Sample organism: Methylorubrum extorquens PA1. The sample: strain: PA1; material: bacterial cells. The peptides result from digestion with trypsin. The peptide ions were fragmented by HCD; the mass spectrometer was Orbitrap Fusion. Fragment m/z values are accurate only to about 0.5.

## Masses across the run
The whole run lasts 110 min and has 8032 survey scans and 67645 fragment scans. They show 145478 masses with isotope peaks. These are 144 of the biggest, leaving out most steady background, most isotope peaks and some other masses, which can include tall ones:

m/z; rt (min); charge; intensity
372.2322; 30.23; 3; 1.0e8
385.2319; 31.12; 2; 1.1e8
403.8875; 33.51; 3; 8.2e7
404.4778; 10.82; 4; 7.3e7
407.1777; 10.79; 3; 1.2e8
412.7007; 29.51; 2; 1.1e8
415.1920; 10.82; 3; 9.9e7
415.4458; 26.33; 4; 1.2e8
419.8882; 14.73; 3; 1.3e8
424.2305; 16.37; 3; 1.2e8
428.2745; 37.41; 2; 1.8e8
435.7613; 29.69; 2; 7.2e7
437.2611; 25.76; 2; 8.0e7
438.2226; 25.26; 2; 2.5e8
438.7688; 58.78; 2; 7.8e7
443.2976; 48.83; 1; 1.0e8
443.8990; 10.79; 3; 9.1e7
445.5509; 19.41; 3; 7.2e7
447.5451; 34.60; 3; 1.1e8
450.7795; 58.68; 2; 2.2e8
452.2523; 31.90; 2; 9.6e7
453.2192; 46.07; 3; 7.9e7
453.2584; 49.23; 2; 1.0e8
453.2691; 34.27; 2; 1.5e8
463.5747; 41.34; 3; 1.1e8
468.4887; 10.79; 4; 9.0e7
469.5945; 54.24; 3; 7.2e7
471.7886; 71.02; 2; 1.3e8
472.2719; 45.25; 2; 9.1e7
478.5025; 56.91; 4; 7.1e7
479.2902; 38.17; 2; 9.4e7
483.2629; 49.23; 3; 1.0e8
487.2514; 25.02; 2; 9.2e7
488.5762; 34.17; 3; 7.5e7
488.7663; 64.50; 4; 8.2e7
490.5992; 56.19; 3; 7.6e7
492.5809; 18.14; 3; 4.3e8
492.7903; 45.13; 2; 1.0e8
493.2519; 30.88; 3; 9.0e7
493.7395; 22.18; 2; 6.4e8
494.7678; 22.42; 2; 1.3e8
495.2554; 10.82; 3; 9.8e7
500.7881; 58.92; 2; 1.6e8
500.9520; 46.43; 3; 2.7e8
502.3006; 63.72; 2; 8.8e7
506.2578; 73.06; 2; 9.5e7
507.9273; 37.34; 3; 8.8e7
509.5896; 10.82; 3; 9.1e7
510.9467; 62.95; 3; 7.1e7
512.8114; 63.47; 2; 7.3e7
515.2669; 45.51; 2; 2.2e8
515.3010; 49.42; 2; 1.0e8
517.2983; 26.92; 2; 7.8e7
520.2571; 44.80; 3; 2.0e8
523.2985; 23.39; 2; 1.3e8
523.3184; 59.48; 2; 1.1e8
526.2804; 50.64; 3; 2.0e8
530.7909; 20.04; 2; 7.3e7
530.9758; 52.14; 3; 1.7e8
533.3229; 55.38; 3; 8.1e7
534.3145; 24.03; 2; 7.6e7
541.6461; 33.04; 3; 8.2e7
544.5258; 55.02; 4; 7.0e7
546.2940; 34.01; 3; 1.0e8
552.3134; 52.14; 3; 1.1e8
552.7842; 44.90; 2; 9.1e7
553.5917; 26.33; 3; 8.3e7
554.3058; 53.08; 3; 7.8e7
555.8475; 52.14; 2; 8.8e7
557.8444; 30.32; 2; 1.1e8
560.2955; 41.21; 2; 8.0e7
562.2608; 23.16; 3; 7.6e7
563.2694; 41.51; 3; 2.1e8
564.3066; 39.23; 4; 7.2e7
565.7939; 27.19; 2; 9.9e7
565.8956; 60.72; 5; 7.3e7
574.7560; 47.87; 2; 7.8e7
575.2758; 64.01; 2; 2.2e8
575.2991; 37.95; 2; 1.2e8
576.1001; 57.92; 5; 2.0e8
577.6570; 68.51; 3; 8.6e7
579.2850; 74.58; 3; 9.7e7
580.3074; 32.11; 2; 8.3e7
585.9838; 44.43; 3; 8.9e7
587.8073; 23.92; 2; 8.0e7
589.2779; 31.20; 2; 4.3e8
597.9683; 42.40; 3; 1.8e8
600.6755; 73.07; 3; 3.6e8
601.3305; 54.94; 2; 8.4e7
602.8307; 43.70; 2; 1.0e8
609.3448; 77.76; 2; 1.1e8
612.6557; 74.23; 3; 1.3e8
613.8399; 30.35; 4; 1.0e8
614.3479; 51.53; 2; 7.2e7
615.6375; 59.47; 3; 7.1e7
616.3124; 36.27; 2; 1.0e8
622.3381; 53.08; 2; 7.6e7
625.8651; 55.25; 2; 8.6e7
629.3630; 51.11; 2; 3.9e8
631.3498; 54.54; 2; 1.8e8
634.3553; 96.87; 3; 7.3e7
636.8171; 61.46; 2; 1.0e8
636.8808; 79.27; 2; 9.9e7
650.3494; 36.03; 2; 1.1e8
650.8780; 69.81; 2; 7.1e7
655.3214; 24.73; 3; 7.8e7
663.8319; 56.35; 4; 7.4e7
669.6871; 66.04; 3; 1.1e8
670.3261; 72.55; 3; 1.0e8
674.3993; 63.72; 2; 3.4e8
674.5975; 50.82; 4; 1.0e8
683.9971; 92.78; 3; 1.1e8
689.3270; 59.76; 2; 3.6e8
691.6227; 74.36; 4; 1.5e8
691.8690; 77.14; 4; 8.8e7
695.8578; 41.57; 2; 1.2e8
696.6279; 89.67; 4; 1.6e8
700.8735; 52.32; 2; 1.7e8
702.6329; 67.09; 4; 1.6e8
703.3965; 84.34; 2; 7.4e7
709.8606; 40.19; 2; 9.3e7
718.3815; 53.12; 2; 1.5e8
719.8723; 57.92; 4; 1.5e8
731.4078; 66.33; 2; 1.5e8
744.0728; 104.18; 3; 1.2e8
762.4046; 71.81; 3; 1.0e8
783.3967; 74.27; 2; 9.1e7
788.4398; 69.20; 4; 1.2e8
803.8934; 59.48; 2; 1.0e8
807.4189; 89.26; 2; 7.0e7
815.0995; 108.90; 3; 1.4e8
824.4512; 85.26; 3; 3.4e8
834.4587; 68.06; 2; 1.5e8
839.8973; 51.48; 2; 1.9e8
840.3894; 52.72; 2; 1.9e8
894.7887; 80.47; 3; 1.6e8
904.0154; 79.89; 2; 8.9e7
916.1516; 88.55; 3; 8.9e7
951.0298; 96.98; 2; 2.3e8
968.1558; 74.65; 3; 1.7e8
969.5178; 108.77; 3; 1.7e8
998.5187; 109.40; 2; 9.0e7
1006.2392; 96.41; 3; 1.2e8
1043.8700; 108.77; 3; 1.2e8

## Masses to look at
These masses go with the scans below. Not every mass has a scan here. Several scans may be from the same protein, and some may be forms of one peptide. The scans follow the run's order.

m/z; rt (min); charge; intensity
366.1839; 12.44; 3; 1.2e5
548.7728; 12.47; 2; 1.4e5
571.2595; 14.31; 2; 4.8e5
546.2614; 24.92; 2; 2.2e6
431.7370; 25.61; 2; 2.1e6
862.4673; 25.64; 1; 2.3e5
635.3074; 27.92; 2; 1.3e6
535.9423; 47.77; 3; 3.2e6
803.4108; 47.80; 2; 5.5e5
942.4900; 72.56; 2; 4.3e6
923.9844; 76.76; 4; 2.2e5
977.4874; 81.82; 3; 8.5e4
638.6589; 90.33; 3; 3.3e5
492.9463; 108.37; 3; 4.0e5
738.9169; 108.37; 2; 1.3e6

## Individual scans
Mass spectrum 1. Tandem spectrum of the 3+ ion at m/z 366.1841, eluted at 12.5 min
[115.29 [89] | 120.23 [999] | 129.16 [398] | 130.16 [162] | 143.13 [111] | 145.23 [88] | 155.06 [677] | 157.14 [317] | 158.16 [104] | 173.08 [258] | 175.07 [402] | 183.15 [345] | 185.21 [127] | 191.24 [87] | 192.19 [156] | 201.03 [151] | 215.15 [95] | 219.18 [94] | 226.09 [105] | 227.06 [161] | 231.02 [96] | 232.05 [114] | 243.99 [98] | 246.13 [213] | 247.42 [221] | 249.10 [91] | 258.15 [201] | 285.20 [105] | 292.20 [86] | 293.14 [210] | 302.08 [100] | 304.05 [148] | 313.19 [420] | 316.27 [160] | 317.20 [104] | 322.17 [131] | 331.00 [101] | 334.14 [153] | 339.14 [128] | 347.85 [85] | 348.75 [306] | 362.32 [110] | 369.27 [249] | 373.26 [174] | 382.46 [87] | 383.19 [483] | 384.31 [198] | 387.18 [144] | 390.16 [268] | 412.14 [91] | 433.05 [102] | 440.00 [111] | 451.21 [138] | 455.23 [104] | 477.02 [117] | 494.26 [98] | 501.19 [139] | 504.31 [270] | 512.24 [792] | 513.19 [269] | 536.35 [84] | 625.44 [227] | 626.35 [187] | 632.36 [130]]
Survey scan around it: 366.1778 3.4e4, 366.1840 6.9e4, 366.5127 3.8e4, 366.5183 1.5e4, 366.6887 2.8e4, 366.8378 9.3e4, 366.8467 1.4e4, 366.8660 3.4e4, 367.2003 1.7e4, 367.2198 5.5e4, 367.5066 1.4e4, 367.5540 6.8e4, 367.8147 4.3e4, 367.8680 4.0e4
Putative peptide: EAEAAIEHAR (confidence 0.99)
Identified fragments:
* 512.24 = y4
* 383.19 = y3
* 313.19 = y5 2+
* 175.07 = y1
* 157.14 = y1-H2O
* 348.75 = y6 2+
* 513.19 = y4 isotope
* 173.08 = a2
* 246.13 = y2
* 293.14 = b6 2+
* 201.03 = b2
* 302.08 = a3
* 494.26 = y4-H2O

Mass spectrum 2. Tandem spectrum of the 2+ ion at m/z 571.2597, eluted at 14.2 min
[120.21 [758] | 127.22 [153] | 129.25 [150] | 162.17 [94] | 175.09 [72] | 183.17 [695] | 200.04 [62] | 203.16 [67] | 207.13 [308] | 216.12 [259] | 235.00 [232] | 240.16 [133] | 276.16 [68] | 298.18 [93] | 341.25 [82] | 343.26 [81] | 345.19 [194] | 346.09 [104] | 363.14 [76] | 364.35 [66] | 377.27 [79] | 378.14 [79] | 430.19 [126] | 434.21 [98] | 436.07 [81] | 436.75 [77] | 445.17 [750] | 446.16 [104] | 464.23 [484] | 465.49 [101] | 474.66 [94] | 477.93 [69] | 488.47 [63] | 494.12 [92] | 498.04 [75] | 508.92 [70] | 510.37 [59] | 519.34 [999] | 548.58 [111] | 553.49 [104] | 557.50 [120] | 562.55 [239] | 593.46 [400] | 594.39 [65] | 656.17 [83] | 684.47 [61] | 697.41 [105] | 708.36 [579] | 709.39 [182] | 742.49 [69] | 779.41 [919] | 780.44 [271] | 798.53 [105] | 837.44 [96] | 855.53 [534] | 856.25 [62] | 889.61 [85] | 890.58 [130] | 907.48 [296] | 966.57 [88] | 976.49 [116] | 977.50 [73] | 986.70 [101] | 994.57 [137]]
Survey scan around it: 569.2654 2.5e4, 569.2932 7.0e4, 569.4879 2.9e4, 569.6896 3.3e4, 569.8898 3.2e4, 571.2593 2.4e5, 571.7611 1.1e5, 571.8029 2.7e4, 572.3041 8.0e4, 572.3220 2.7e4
Putative peptide: FSQADESTTR (confidence 0.99)
Identified fragments:
* 779.41 = y7
* 708.36 = y6
* 464.23 = y4
* 593.46 = y5
* 207.13 = a2
* 907.48 = y8
* 780.44 = y7 isotope
* 562.55 = parent-H2O 2+
* 235.00 = b2
* 345.19 = b3-H2O
* 709.39 = y6 isotope
* 994.57 = y9
* 976.49 = y9-H2O
* 434.21 = b4
* 377.27 = y3
* 363.14 = b3
* 498.04 = y9 2+
* 175.09 = y1
* 276.16 = y2
* 594.39 = y5 isotope

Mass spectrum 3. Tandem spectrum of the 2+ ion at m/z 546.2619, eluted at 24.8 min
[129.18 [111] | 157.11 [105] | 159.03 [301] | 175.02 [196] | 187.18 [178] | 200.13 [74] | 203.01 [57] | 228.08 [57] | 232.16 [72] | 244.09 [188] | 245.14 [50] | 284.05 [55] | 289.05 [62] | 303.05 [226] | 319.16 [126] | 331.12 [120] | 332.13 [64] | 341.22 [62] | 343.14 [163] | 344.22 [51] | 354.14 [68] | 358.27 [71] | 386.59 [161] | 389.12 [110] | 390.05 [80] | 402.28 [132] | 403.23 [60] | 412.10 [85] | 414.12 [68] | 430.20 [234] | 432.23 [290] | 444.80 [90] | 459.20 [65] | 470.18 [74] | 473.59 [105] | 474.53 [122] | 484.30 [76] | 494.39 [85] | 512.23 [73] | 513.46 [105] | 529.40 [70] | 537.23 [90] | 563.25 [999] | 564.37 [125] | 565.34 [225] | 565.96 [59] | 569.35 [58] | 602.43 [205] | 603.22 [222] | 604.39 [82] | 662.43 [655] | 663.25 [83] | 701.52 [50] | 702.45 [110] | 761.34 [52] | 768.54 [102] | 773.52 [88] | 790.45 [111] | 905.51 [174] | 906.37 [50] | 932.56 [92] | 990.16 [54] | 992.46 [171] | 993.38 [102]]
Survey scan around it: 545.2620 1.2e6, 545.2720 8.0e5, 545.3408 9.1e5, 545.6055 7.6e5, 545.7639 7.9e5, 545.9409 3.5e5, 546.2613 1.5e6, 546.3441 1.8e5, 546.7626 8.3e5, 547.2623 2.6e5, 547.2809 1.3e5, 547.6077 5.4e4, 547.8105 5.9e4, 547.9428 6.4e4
Putative peptide: VSDQVMEAGR (confidence 0.99)
Identified fragments:
* 563.25 = y5
* 662.43 = y6
* 159.03 = a2
* 432.23 = y4
* 430.20 = b4
* 303.05 = y3
* 175.02 = y1
* 187.18 = b2
* 905.51 = y8
* 992.46 = y9
* 402.28 = a4
* 564.37 = y5 isotope
* 790.45 = y7
* 157.11 = y1-H2O
* 993.38 = y9 isotope
* 537.23 = parent-H2O 2+
* 412.10 = b4-H2O
* 663.25 = y6 isotope
* 512.23 = b5-NH3
* 232.16 = y2
* 529.40 = b5
* 414.12 = y4-H2O
* 284.05 = b3-H2O
* 761.34 = a7
* 906.37 = y8 isotope

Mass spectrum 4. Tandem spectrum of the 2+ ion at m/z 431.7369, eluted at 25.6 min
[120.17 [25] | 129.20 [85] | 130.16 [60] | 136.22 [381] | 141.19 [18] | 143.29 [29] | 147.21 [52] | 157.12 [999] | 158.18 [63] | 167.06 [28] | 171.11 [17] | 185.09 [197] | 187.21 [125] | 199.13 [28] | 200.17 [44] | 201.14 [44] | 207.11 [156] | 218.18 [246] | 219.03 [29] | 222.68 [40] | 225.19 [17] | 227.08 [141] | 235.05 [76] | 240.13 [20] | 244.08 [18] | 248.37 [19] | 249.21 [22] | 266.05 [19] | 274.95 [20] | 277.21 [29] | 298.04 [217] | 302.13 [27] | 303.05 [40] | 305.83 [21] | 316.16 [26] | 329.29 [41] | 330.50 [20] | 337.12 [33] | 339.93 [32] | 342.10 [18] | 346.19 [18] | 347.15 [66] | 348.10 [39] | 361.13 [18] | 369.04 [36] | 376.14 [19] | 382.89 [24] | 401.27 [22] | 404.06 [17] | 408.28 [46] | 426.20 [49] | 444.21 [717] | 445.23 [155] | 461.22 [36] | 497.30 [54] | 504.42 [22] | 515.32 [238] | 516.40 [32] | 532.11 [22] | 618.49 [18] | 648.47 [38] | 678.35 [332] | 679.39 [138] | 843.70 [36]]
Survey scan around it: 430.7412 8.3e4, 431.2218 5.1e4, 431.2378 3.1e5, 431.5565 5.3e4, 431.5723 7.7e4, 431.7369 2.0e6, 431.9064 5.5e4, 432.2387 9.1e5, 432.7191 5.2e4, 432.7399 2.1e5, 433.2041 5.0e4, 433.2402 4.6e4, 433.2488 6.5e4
Putative peptide: ALYAPEAK (confidence 0.99)
Identified fragments:
* 157.12 = a2
* 444.21 = y4
* 136.22 = imm(Y)
* 678.35 = y6
* 218.18 = y2
* 515.32 = y5
* 185.09 = b2
* 445.23 = y4 isotope
* 679.39 = y6 isotope
* 129.20 = y1-H2O
* 347.15 = y3
* 497.30 = y5-H2O
* 147.21 = y1
* 426.20 = y4-H2O
* 201.14 = y2-NH3
* 200.17 = y2-H2O
* 222.68 = y4 2+
* 167.06 = b2-H2O
* 401.27 = b4-H2O

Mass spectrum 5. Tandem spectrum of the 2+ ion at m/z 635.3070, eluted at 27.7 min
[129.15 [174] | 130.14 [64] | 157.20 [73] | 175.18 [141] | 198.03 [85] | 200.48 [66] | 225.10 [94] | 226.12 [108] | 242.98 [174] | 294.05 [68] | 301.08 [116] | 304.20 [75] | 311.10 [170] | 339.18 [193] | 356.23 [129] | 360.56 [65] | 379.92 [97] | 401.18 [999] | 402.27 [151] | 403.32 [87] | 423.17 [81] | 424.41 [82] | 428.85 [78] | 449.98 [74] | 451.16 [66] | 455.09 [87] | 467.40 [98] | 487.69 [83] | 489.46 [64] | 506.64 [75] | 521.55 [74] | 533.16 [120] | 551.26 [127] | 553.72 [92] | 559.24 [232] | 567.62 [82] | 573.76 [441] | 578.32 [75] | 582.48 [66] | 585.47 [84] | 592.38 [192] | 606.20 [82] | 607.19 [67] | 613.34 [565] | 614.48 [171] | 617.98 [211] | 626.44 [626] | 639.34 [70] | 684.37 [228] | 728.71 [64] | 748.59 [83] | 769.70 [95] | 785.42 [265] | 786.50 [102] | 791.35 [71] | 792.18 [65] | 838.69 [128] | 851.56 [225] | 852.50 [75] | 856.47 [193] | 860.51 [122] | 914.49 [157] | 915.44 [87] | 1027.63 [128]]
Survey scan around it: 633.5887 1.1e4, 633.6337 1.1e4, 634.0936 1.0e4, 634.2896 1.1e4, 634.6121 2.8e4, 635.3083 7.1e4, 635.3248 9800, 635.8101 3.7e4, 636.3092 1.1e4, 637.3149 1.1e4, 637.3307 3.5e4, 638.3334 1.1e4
Putative peptide: QNLETAPDPER (confidence 0.99)
Identified fragments:
* 401.18 = y3
* 626.44 = parent-H2O 2+
* 613.34 = y5
* 785.42 = y7
* 684.37 = y6
* 339.18 = b3-NH3
* 614.48 = y5 isotope
* 914.49 = y8
* 402.27 = y3 isotope
* 175.18 = y1
* 356.23 = b3
* 1027.63 = y9
* 226.12 = b2-NH3
* 786.50 = y7 isotope
* 225.10 = b2-H2O
* 915.44 = y8 isotope
* 304.20 = y2
* 157.20 = y1-H2O
* 639.34 = b6-H2O

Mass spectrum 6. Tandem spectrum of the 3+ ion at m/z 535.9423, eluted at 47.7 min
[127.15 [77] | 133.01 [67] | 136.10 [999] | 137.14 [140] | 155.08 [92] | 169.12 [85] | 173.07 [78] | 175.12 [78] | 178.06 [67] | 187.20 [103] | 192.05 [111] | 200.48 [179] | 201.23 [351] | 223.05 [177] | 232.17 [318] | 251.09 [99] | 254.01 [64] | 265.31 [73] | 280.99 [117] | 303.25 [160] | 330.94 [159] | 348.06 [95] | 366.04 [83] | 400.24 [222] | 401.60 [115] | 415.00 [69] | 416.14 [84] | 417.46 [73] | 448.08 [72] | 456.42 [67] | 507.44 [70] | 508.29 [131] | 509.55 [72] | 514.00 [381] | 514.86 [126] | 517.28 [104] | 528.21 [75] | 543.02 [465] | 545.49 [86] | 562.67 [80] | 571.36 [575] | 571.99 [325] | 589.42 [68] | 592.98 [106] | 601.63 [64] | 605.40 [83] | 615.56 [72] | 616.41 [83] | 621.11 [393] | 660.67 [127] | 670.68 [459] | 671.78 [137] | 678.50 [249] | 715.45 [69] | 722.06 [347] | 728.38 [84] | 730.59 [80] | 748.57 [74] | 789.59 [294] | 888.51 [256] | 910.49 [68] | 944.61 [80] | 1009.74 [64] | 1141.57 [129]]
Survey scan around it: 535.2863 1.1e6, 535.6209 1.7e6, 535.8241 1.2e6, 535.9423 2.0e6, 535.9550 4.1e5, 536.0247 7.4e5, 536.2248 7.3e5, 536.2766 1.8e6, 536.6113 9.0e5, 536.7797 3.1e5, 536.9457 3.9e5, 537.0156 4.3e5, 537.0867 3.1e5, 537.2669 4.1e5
Putative peptide: YSDVGPVVEDELKR (confidence 0.99)
Identified fragments:
* 136.10 = imm(Y)
* 571.36 = y10 2+
* 543.02 = y9 2+
* 621.11 = y11 2+
* 722.06 = y13 2+
* 789.59 = y6
* 888.51 = y7
* 678.50 = y12 2+
* 400.24 = b8-H2O 2+
* 223.05 = a2
* 303.25 = y2
* 330.94 = y5 2+
* 1141.57 = y10
* 251.09 = b2
* 348.06 = b3-H2O
* 545.49 = y4
* 416.14 = y3
* 366.04 = b3
* 175.12 = y1

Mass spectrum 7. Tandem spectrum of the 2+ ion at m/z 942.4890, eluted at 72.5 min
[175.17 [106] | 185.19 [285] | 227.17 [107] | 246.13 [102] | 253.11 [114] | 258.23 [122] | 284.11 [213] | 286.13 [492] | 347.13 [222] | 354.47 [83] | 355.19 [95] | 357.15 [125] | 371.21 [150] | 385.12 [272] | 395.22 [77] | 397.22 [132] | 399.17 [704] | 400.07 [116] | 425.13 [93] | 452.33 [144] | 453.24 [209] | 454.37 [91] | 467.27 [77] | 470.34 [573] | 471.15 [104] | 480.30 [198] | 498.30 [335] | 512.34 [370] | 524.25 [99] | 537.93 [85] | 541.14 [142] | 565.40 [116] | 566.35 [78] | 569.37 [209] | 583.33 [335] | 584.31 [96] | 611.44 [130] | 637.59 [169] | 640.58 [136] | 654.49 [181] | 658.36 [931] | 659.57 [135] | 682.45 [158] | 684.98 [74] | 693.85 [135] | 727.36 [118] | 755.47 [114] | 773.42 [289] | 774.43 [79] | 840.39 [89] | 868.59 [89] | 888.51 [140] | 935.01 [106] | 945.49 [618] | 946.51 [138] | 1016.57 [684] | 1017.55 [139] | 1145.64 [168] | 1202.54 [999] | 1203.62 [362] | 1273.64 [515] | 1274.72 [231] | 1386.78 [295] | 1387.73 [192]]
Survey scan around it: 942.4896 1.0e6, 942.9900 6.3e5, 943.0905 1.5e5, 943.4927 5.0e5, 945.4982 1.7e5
Putative peptide: LVDGLLAGEAGDDPTLTAR (confidence 0.99)
Identified fragments:
* 1202.54 = y12
* 658.36 = y6
* 1016.57 = y10
* 945.49 = y9
* 470.34 = a5
* 1273.64 = y13
* 1203.62 = y12 isotope
* 583.33 = a6
* 498.30 = b5
* 1386.78 = y14
* 773.42 = y7
* 185.19 = a2
* 385.12 = b4
* 1274.72 = y13 isotope
* 347.13 = y3
* 480.30 = b5-H2O
* 1387.73 = y14 isotope
* 654.49 = a7
* 637.59 = y13 2+
* 1145.64 = y11
* 682.45 = b7
* 888.51 = y8
* 1017.55 = y10 isotope
* 946.51 = y9 isotope
* 693.85 = y14 2+
* 611.44 = b6
* 357.15 = a4
* 755.47 = y7-H2O
* 175.17 = y1
* 246.13 = y2
* 868.59 = b9
* 774.43 = y7 isotope
* 684.98 = y14-H2O 2+

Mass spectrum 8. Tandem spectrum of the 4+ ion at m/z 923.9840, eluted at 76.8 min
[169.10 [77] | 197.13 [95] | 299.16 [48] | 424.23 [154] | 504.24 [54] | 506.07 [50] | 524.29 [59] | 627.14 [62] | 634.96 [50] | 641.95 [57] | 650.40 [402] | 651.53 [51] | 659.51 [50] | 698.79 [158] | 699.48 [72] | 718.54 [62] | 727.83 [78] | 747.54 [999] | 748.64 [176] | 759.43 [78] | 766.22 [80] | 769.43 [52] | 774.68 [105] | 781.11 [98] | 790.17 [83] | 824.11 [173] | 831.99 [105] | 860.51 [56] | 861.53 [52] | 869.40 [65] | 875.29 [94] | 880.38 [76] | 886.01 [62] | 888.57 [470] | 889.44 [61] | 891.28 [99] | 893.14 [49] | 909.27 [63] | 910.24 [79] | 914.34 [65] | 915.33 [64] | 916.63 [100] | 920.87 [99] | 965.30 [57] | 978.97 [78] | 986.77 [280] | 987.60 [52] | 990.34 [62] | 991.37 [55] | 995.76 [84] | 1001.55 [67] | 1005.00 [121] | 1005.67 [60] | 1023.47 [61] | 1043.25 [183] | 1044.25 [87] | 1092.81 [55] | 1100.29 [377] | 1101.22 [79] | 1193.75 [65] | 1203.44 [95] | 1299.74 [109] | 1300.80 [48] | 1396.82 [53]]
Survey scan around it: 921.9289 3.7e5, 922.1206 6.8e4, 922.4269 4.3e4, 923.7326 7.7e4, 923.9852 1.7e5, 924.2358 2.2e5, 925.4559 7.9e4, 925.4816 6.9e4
Putative peptide: LPQGSAHSREDAVAQVEPVLNPPPPDLSGSPFAALK picked at isotope +1 (confidence 0.90)
Identified fragments:
* 747.54 = y15 2+
* 888.57 = b17 2+
* 650.40 = y13 2+
* 1100.29 = b21 2+
* 986.77 = b19 2+
* 1043.25 = b20 2+
* 824.11 = b16 2+
* 698.79 = y14 2+
* 1299.74 = y13
* 774.68 = b15 2+
* 916.63 = b9-H2O
* 790.17 = y8
* 1023.47 = y20 2+
* 860.51 = y9-NH3
* 1396.82 = y14
* 1300.80 = y13 isotope

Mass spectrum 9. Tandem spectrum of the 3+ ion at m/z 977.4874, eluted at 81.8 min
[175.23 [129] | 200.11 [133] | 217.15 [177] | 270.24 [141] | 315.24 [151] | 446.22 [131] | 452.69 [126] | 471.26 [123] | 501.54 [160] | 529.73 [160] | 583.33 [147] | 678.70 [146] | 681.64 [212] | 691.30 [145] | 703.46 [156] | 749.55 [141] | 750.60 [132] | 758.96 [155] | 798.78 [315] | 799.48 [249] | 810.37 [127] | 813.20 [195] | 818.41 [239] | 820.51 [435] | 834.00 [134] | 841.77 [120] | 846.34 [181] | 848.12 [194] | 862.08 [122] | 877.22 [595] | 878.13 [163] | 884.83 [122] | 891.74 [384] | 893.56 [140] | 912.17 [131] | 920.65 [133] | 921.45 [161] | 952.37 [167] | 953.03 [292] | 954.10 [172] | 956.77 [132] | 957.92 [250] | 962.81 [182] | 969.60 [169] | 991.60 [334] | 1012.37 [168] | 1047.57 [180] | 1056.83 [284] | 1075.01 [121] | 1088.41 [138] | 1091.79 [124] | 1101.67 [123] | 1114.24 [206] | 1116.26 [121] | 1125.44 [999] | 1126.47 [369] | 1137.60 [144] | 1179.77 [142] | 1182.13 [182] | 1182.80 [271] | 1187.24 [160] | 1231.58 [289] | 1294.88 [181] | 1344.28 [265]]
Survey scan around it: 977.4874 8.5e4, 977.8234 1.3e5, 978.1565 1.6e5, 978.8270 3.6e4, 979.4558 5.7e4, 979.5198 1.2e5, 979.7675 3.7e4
Putative peptide: MIVTQITHHDLDGYGASTVAAAFADVAR (confidence 0.90)
Identified fragments:
* 877.22 = b16 2+
* 820.51 = y8
* 891.74 = y9
* 1231.58 = y13-H2O
* 217.15 = a2
* 1179.77 = y23 2+
* 749.55 = y7
* 920.65 = b17 2+
* 446.22 = y9 2+
* 175.23 = y1
* 1091.79 = b21 2+ or y11
* 841.77 = b15 2+

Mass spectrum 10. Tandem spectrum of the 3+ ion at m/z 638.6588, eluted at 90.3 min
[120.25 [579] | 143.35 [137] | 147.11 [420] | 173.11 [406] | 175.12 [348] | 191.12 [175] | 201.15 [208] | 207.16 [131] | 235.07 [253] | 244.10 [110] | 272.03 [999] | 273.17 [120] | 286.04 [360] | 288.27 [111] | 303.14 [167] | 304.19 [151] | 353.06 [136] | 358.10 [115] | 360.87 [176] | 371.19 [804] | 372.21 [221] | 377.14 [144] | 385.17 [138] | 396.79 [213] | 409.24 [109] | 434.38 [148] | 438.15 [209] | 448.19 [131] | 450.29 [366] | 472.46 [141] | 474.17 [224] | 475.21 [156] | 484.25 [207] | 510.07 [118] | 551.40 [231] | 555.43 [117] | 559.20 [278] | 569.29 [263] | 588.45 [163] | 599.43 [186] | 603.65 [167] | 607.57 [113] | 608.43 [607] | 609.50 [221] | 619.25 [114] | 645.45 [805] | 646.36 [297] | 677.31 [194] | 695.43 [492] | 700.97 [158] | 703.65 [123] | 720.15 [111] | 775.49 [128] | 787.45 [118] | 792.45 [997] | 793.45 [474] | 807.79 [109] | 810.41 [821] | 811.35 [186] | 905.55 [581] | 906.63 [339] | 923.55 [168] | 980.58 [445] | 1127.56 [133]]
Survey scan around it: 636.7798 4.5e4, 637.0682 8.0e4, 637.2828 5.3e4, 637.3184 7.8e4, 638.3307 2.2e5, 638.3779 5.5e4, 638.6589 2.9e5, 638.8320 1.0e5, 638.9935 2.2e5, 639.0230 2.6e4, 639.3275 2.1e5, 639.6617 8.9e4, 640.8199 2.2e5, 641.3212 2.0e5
Putative peptide: LSDGTLLSFGLDSGTFQR (confidence 0.99)
Identified fragments:
* 792.45 = y7-H2O
* 810.41 = y7
* 608.43 = y5
* 120.25 = imm(F)
* 695.43 = y6
* 793.45 = y7-H2O isotope
* 980.58 = y9
* 173.11 = a2
* 450.29 = y3
* 175.12 = y1
* 569.29 = b6-H2O
* 551.40 = y4
* 474.17 = b5
* 609.50 = y5 isotope
* 201.15 = b2
* 811.35 = y7 isotope
* 923.55 = y8
* 303.14 = y2
* 1127.56 = y10
* 787.45 = b8
* 555.43 = y10-H2O 2+
* 288.27 = a3

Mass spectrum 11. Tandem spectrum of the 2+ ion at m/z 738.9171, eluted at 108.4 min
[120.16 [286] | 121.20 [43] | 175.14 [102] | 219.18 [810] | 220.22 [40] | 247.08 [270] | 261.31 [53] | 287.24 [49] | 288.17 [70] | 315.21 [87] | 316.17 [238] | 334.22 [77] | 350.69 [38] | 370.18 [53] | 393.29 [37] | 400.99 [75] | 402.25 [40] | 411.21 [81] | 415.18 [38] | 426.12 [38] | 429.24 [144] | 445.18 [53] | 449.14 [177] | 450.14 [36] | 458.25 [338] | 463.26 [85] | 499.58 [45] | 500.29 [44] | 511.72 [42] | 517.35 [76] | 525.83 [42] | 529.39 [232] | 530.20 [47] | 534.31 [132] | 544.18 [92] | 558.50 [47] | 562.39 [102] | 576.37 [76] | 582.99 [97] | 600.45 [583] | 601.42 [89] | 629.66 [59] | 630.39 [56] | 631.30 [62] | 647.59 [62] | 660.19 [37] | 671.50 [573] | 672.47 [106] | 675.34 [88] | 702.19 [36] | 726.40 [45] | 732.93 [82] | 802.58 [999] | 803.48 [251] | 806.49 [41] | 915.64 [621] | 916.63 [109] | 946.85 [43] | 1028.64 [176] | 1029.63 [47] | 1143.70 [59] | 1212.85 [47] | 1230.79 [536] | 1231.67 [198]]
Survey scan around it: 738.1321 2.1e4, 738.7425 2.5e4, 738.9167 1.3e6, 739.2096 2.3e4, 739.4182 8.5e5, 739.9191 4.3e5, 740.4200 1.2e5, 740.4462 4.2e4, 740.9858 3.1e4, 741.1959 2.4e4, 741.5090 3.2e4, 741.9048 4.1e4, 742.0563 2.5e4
Putative peptide: FVSDLLMAAAGLLR (confidence 0.99)
Identified fragments:
* 802.58 = y8
* 219.18 = a2
* 915.64 = y9
* 600.45 = y6
* 671.50 = y7
* 1230.79 = y12
* 458.25 = y4
* 247.08 = b2
* 803.48 = y8 isotope
* 316.17 = b3-H2O
* 529.39 = y5
* 1231.67 = y12 isotope
* 449.14 = b4
* 1028.64 = y10
* 534.31 = a5
* 916.63 = y9 isotope
* 672.47 = y7 isotope
* 175.14 = y1
* 562.39 = b5
* 544.18 = b5-H2O
* 601.42 = y6 isotope
* 675.34 = b6
* 334.22 = b3
* 288.17 = y2
* 647.59 = a6
* 1143.70 = y11
* 530.20 = y5 isotope
* 1212.85 = y12-H2O
* 1029.63 = y10 isotope
* 806.49 = b7
* 450.14 = b4 isotope

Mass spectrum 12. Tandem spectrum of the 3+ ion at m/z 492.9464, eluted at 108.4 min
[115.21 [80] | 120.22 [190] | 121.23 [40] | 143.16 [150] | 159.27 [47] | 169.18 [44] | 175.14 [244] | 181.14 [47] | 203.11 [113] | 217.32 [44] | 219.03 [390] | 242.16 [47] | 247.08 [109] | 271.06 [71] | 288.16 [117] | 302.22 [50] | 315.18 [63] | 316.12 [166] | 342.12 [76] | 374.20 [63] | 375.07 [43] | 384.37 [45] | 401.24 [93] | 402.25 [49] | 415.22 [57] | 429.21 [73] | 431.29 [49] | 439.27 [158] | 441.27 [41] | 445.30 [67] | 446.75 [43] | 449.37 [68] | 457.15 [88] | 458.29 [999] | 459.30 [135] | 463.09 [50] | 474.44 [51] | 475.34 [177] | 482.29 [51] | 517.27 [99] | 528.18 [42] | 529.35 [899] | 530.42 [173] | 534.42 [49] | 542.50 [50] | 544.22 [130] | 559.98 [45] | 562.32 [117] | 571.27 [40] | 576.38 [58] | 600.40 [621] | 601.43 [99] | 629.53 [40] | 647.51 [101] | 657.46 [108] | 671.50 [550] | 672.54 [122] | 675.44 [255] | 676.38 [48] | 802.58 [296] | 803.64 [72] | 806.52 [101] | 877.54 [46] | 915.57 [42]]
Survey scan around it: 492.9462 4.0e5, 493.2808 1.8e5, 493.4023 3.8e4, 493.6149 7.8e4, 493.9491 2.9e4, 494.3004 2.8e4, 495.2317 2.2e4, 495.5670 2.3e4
The same neutral mass as scan 11, in a different charge state and at about the same time. The peaks in common include that scan's y1, y2, y4, y5, y6, y7, y8 and y9.
Putative peptide: FVSDLLMAAAGLLR (confidence 0.99)
Identified fragments:
* 458.29 = y4
* 529.35 = y5
* 600.40 = y6
* 671.50 = y7
* 219.03 = a2
* 802.58 = y8
* 675.44 = b6
* 175.14 = y1
* 120.22 = imm(F)
* 530.42 = y5 isotope
* 316.12 = b3-H2O
* 439.27 = b8 2+
* 459.30 = y4 isotope
* 544.22 = b5-H2O
* 672.54 = y7 isotope
* 288.16 = y2
* 562.32 = b5
* 247.08 = b2
* 657.46 = b6-H2O
* 806.52 = b7
* 601.43 = y6 isotope
* 401.24 = y3
* 803.64 = y8 isotope
* 431.29 = b4-H2O
* 676.38 = b6 isotope
* 877.54 = b8
* 384.37 = y3-NH3
* 915.57 = y9
* 441.27 = y4-NH3

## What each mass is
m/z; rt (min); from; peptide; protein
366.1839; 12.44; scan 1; EAEAAIEHAR; histidine kinase (A0A1S1P8C4)
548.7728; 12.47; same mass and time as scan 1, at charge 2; EAEAAIEHAR; histidine kinase (A0A1S1P8C4)
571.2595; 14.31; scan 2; FSQADESTTR; histidine kinase (A0A1S1P8C4)
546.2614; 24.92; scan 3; VSDQVMEAGR; Dimethylmenaquinone methyltransferase (A0AAX3WBE5)
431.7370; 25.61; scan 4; ALYAPEAK; Dimethylmenaquinone methyltransferase (A0AAX3WBE5)
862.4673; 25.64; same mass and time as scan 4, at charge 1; ALYAPEAK; Dimethylmenaquinone methyltransferase (A0AAX3WBE5)
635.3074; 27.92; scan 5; QNLETAPDPER; Dimethylmenaquinone methyltransferase (A0AAX3WBE5)
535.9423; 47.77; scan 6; YSDVGPVVEDELKR; Dimethylmenaquinone methyltransferase (A0AAX3WBE5)
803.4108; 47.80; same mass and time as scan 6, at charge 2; YSDVGPVVEDELKR; Dimethylmenaquinone methyltransferase (A0AAX3WBE5)
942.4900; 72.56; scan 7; LVDGLLAGEAGDDPTLTAR; Dimethylmenaquinone methyltransferase (A0AAX3WBE5)
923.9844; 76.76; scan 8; LPQGSAHSREDAVAQVEPVLNPPPPDLSGSPFAALK picked at isotope +1; Dimethylmenaquinone methyltransferase (A0AAX3WBE5)
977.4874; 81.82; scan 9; MIVTQITHHDLDGYGASTVAAAFADVAR; Dimethylmenaquinone methyltransferase (A0AAX3WBE5)
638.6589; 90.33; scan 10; LSDGTLLSFGLDSGTFQR; Dimethylmenaquinone methyltransferase (A0AAX3WBE5)
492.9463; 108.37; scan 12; FVSDLLMAAAGLLR; Dimethylmenaquinone methyltransferase (A0AAX3WBE5)
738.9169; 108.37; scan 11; FVSDLLMAAAGLLR; Dimethylmenaquinone methyltransferase (A0AAX3WBE5)

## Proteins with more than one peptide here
- Scans 1 and 2: 2 peptides of histidine kinase (BK022_05370, A0A1S1P8C4, Methylorubrum extorquens). These scans cover residues 269-278 and 464-473 of its 803 residues.
- Scans 3, 4, 5, 6, 7, 8, 9, 10, 11 and 12: 9 peptides of Dimethylmenaquinone methyltransferase (KEC54_20700, A0AAX3WBE5, Methylorubrum extorquens). These scans cover residues 1-28, 35-48, 107-117, 149-156, 214-227, 246-264, 281-308 and 350-385 of its 389 residues.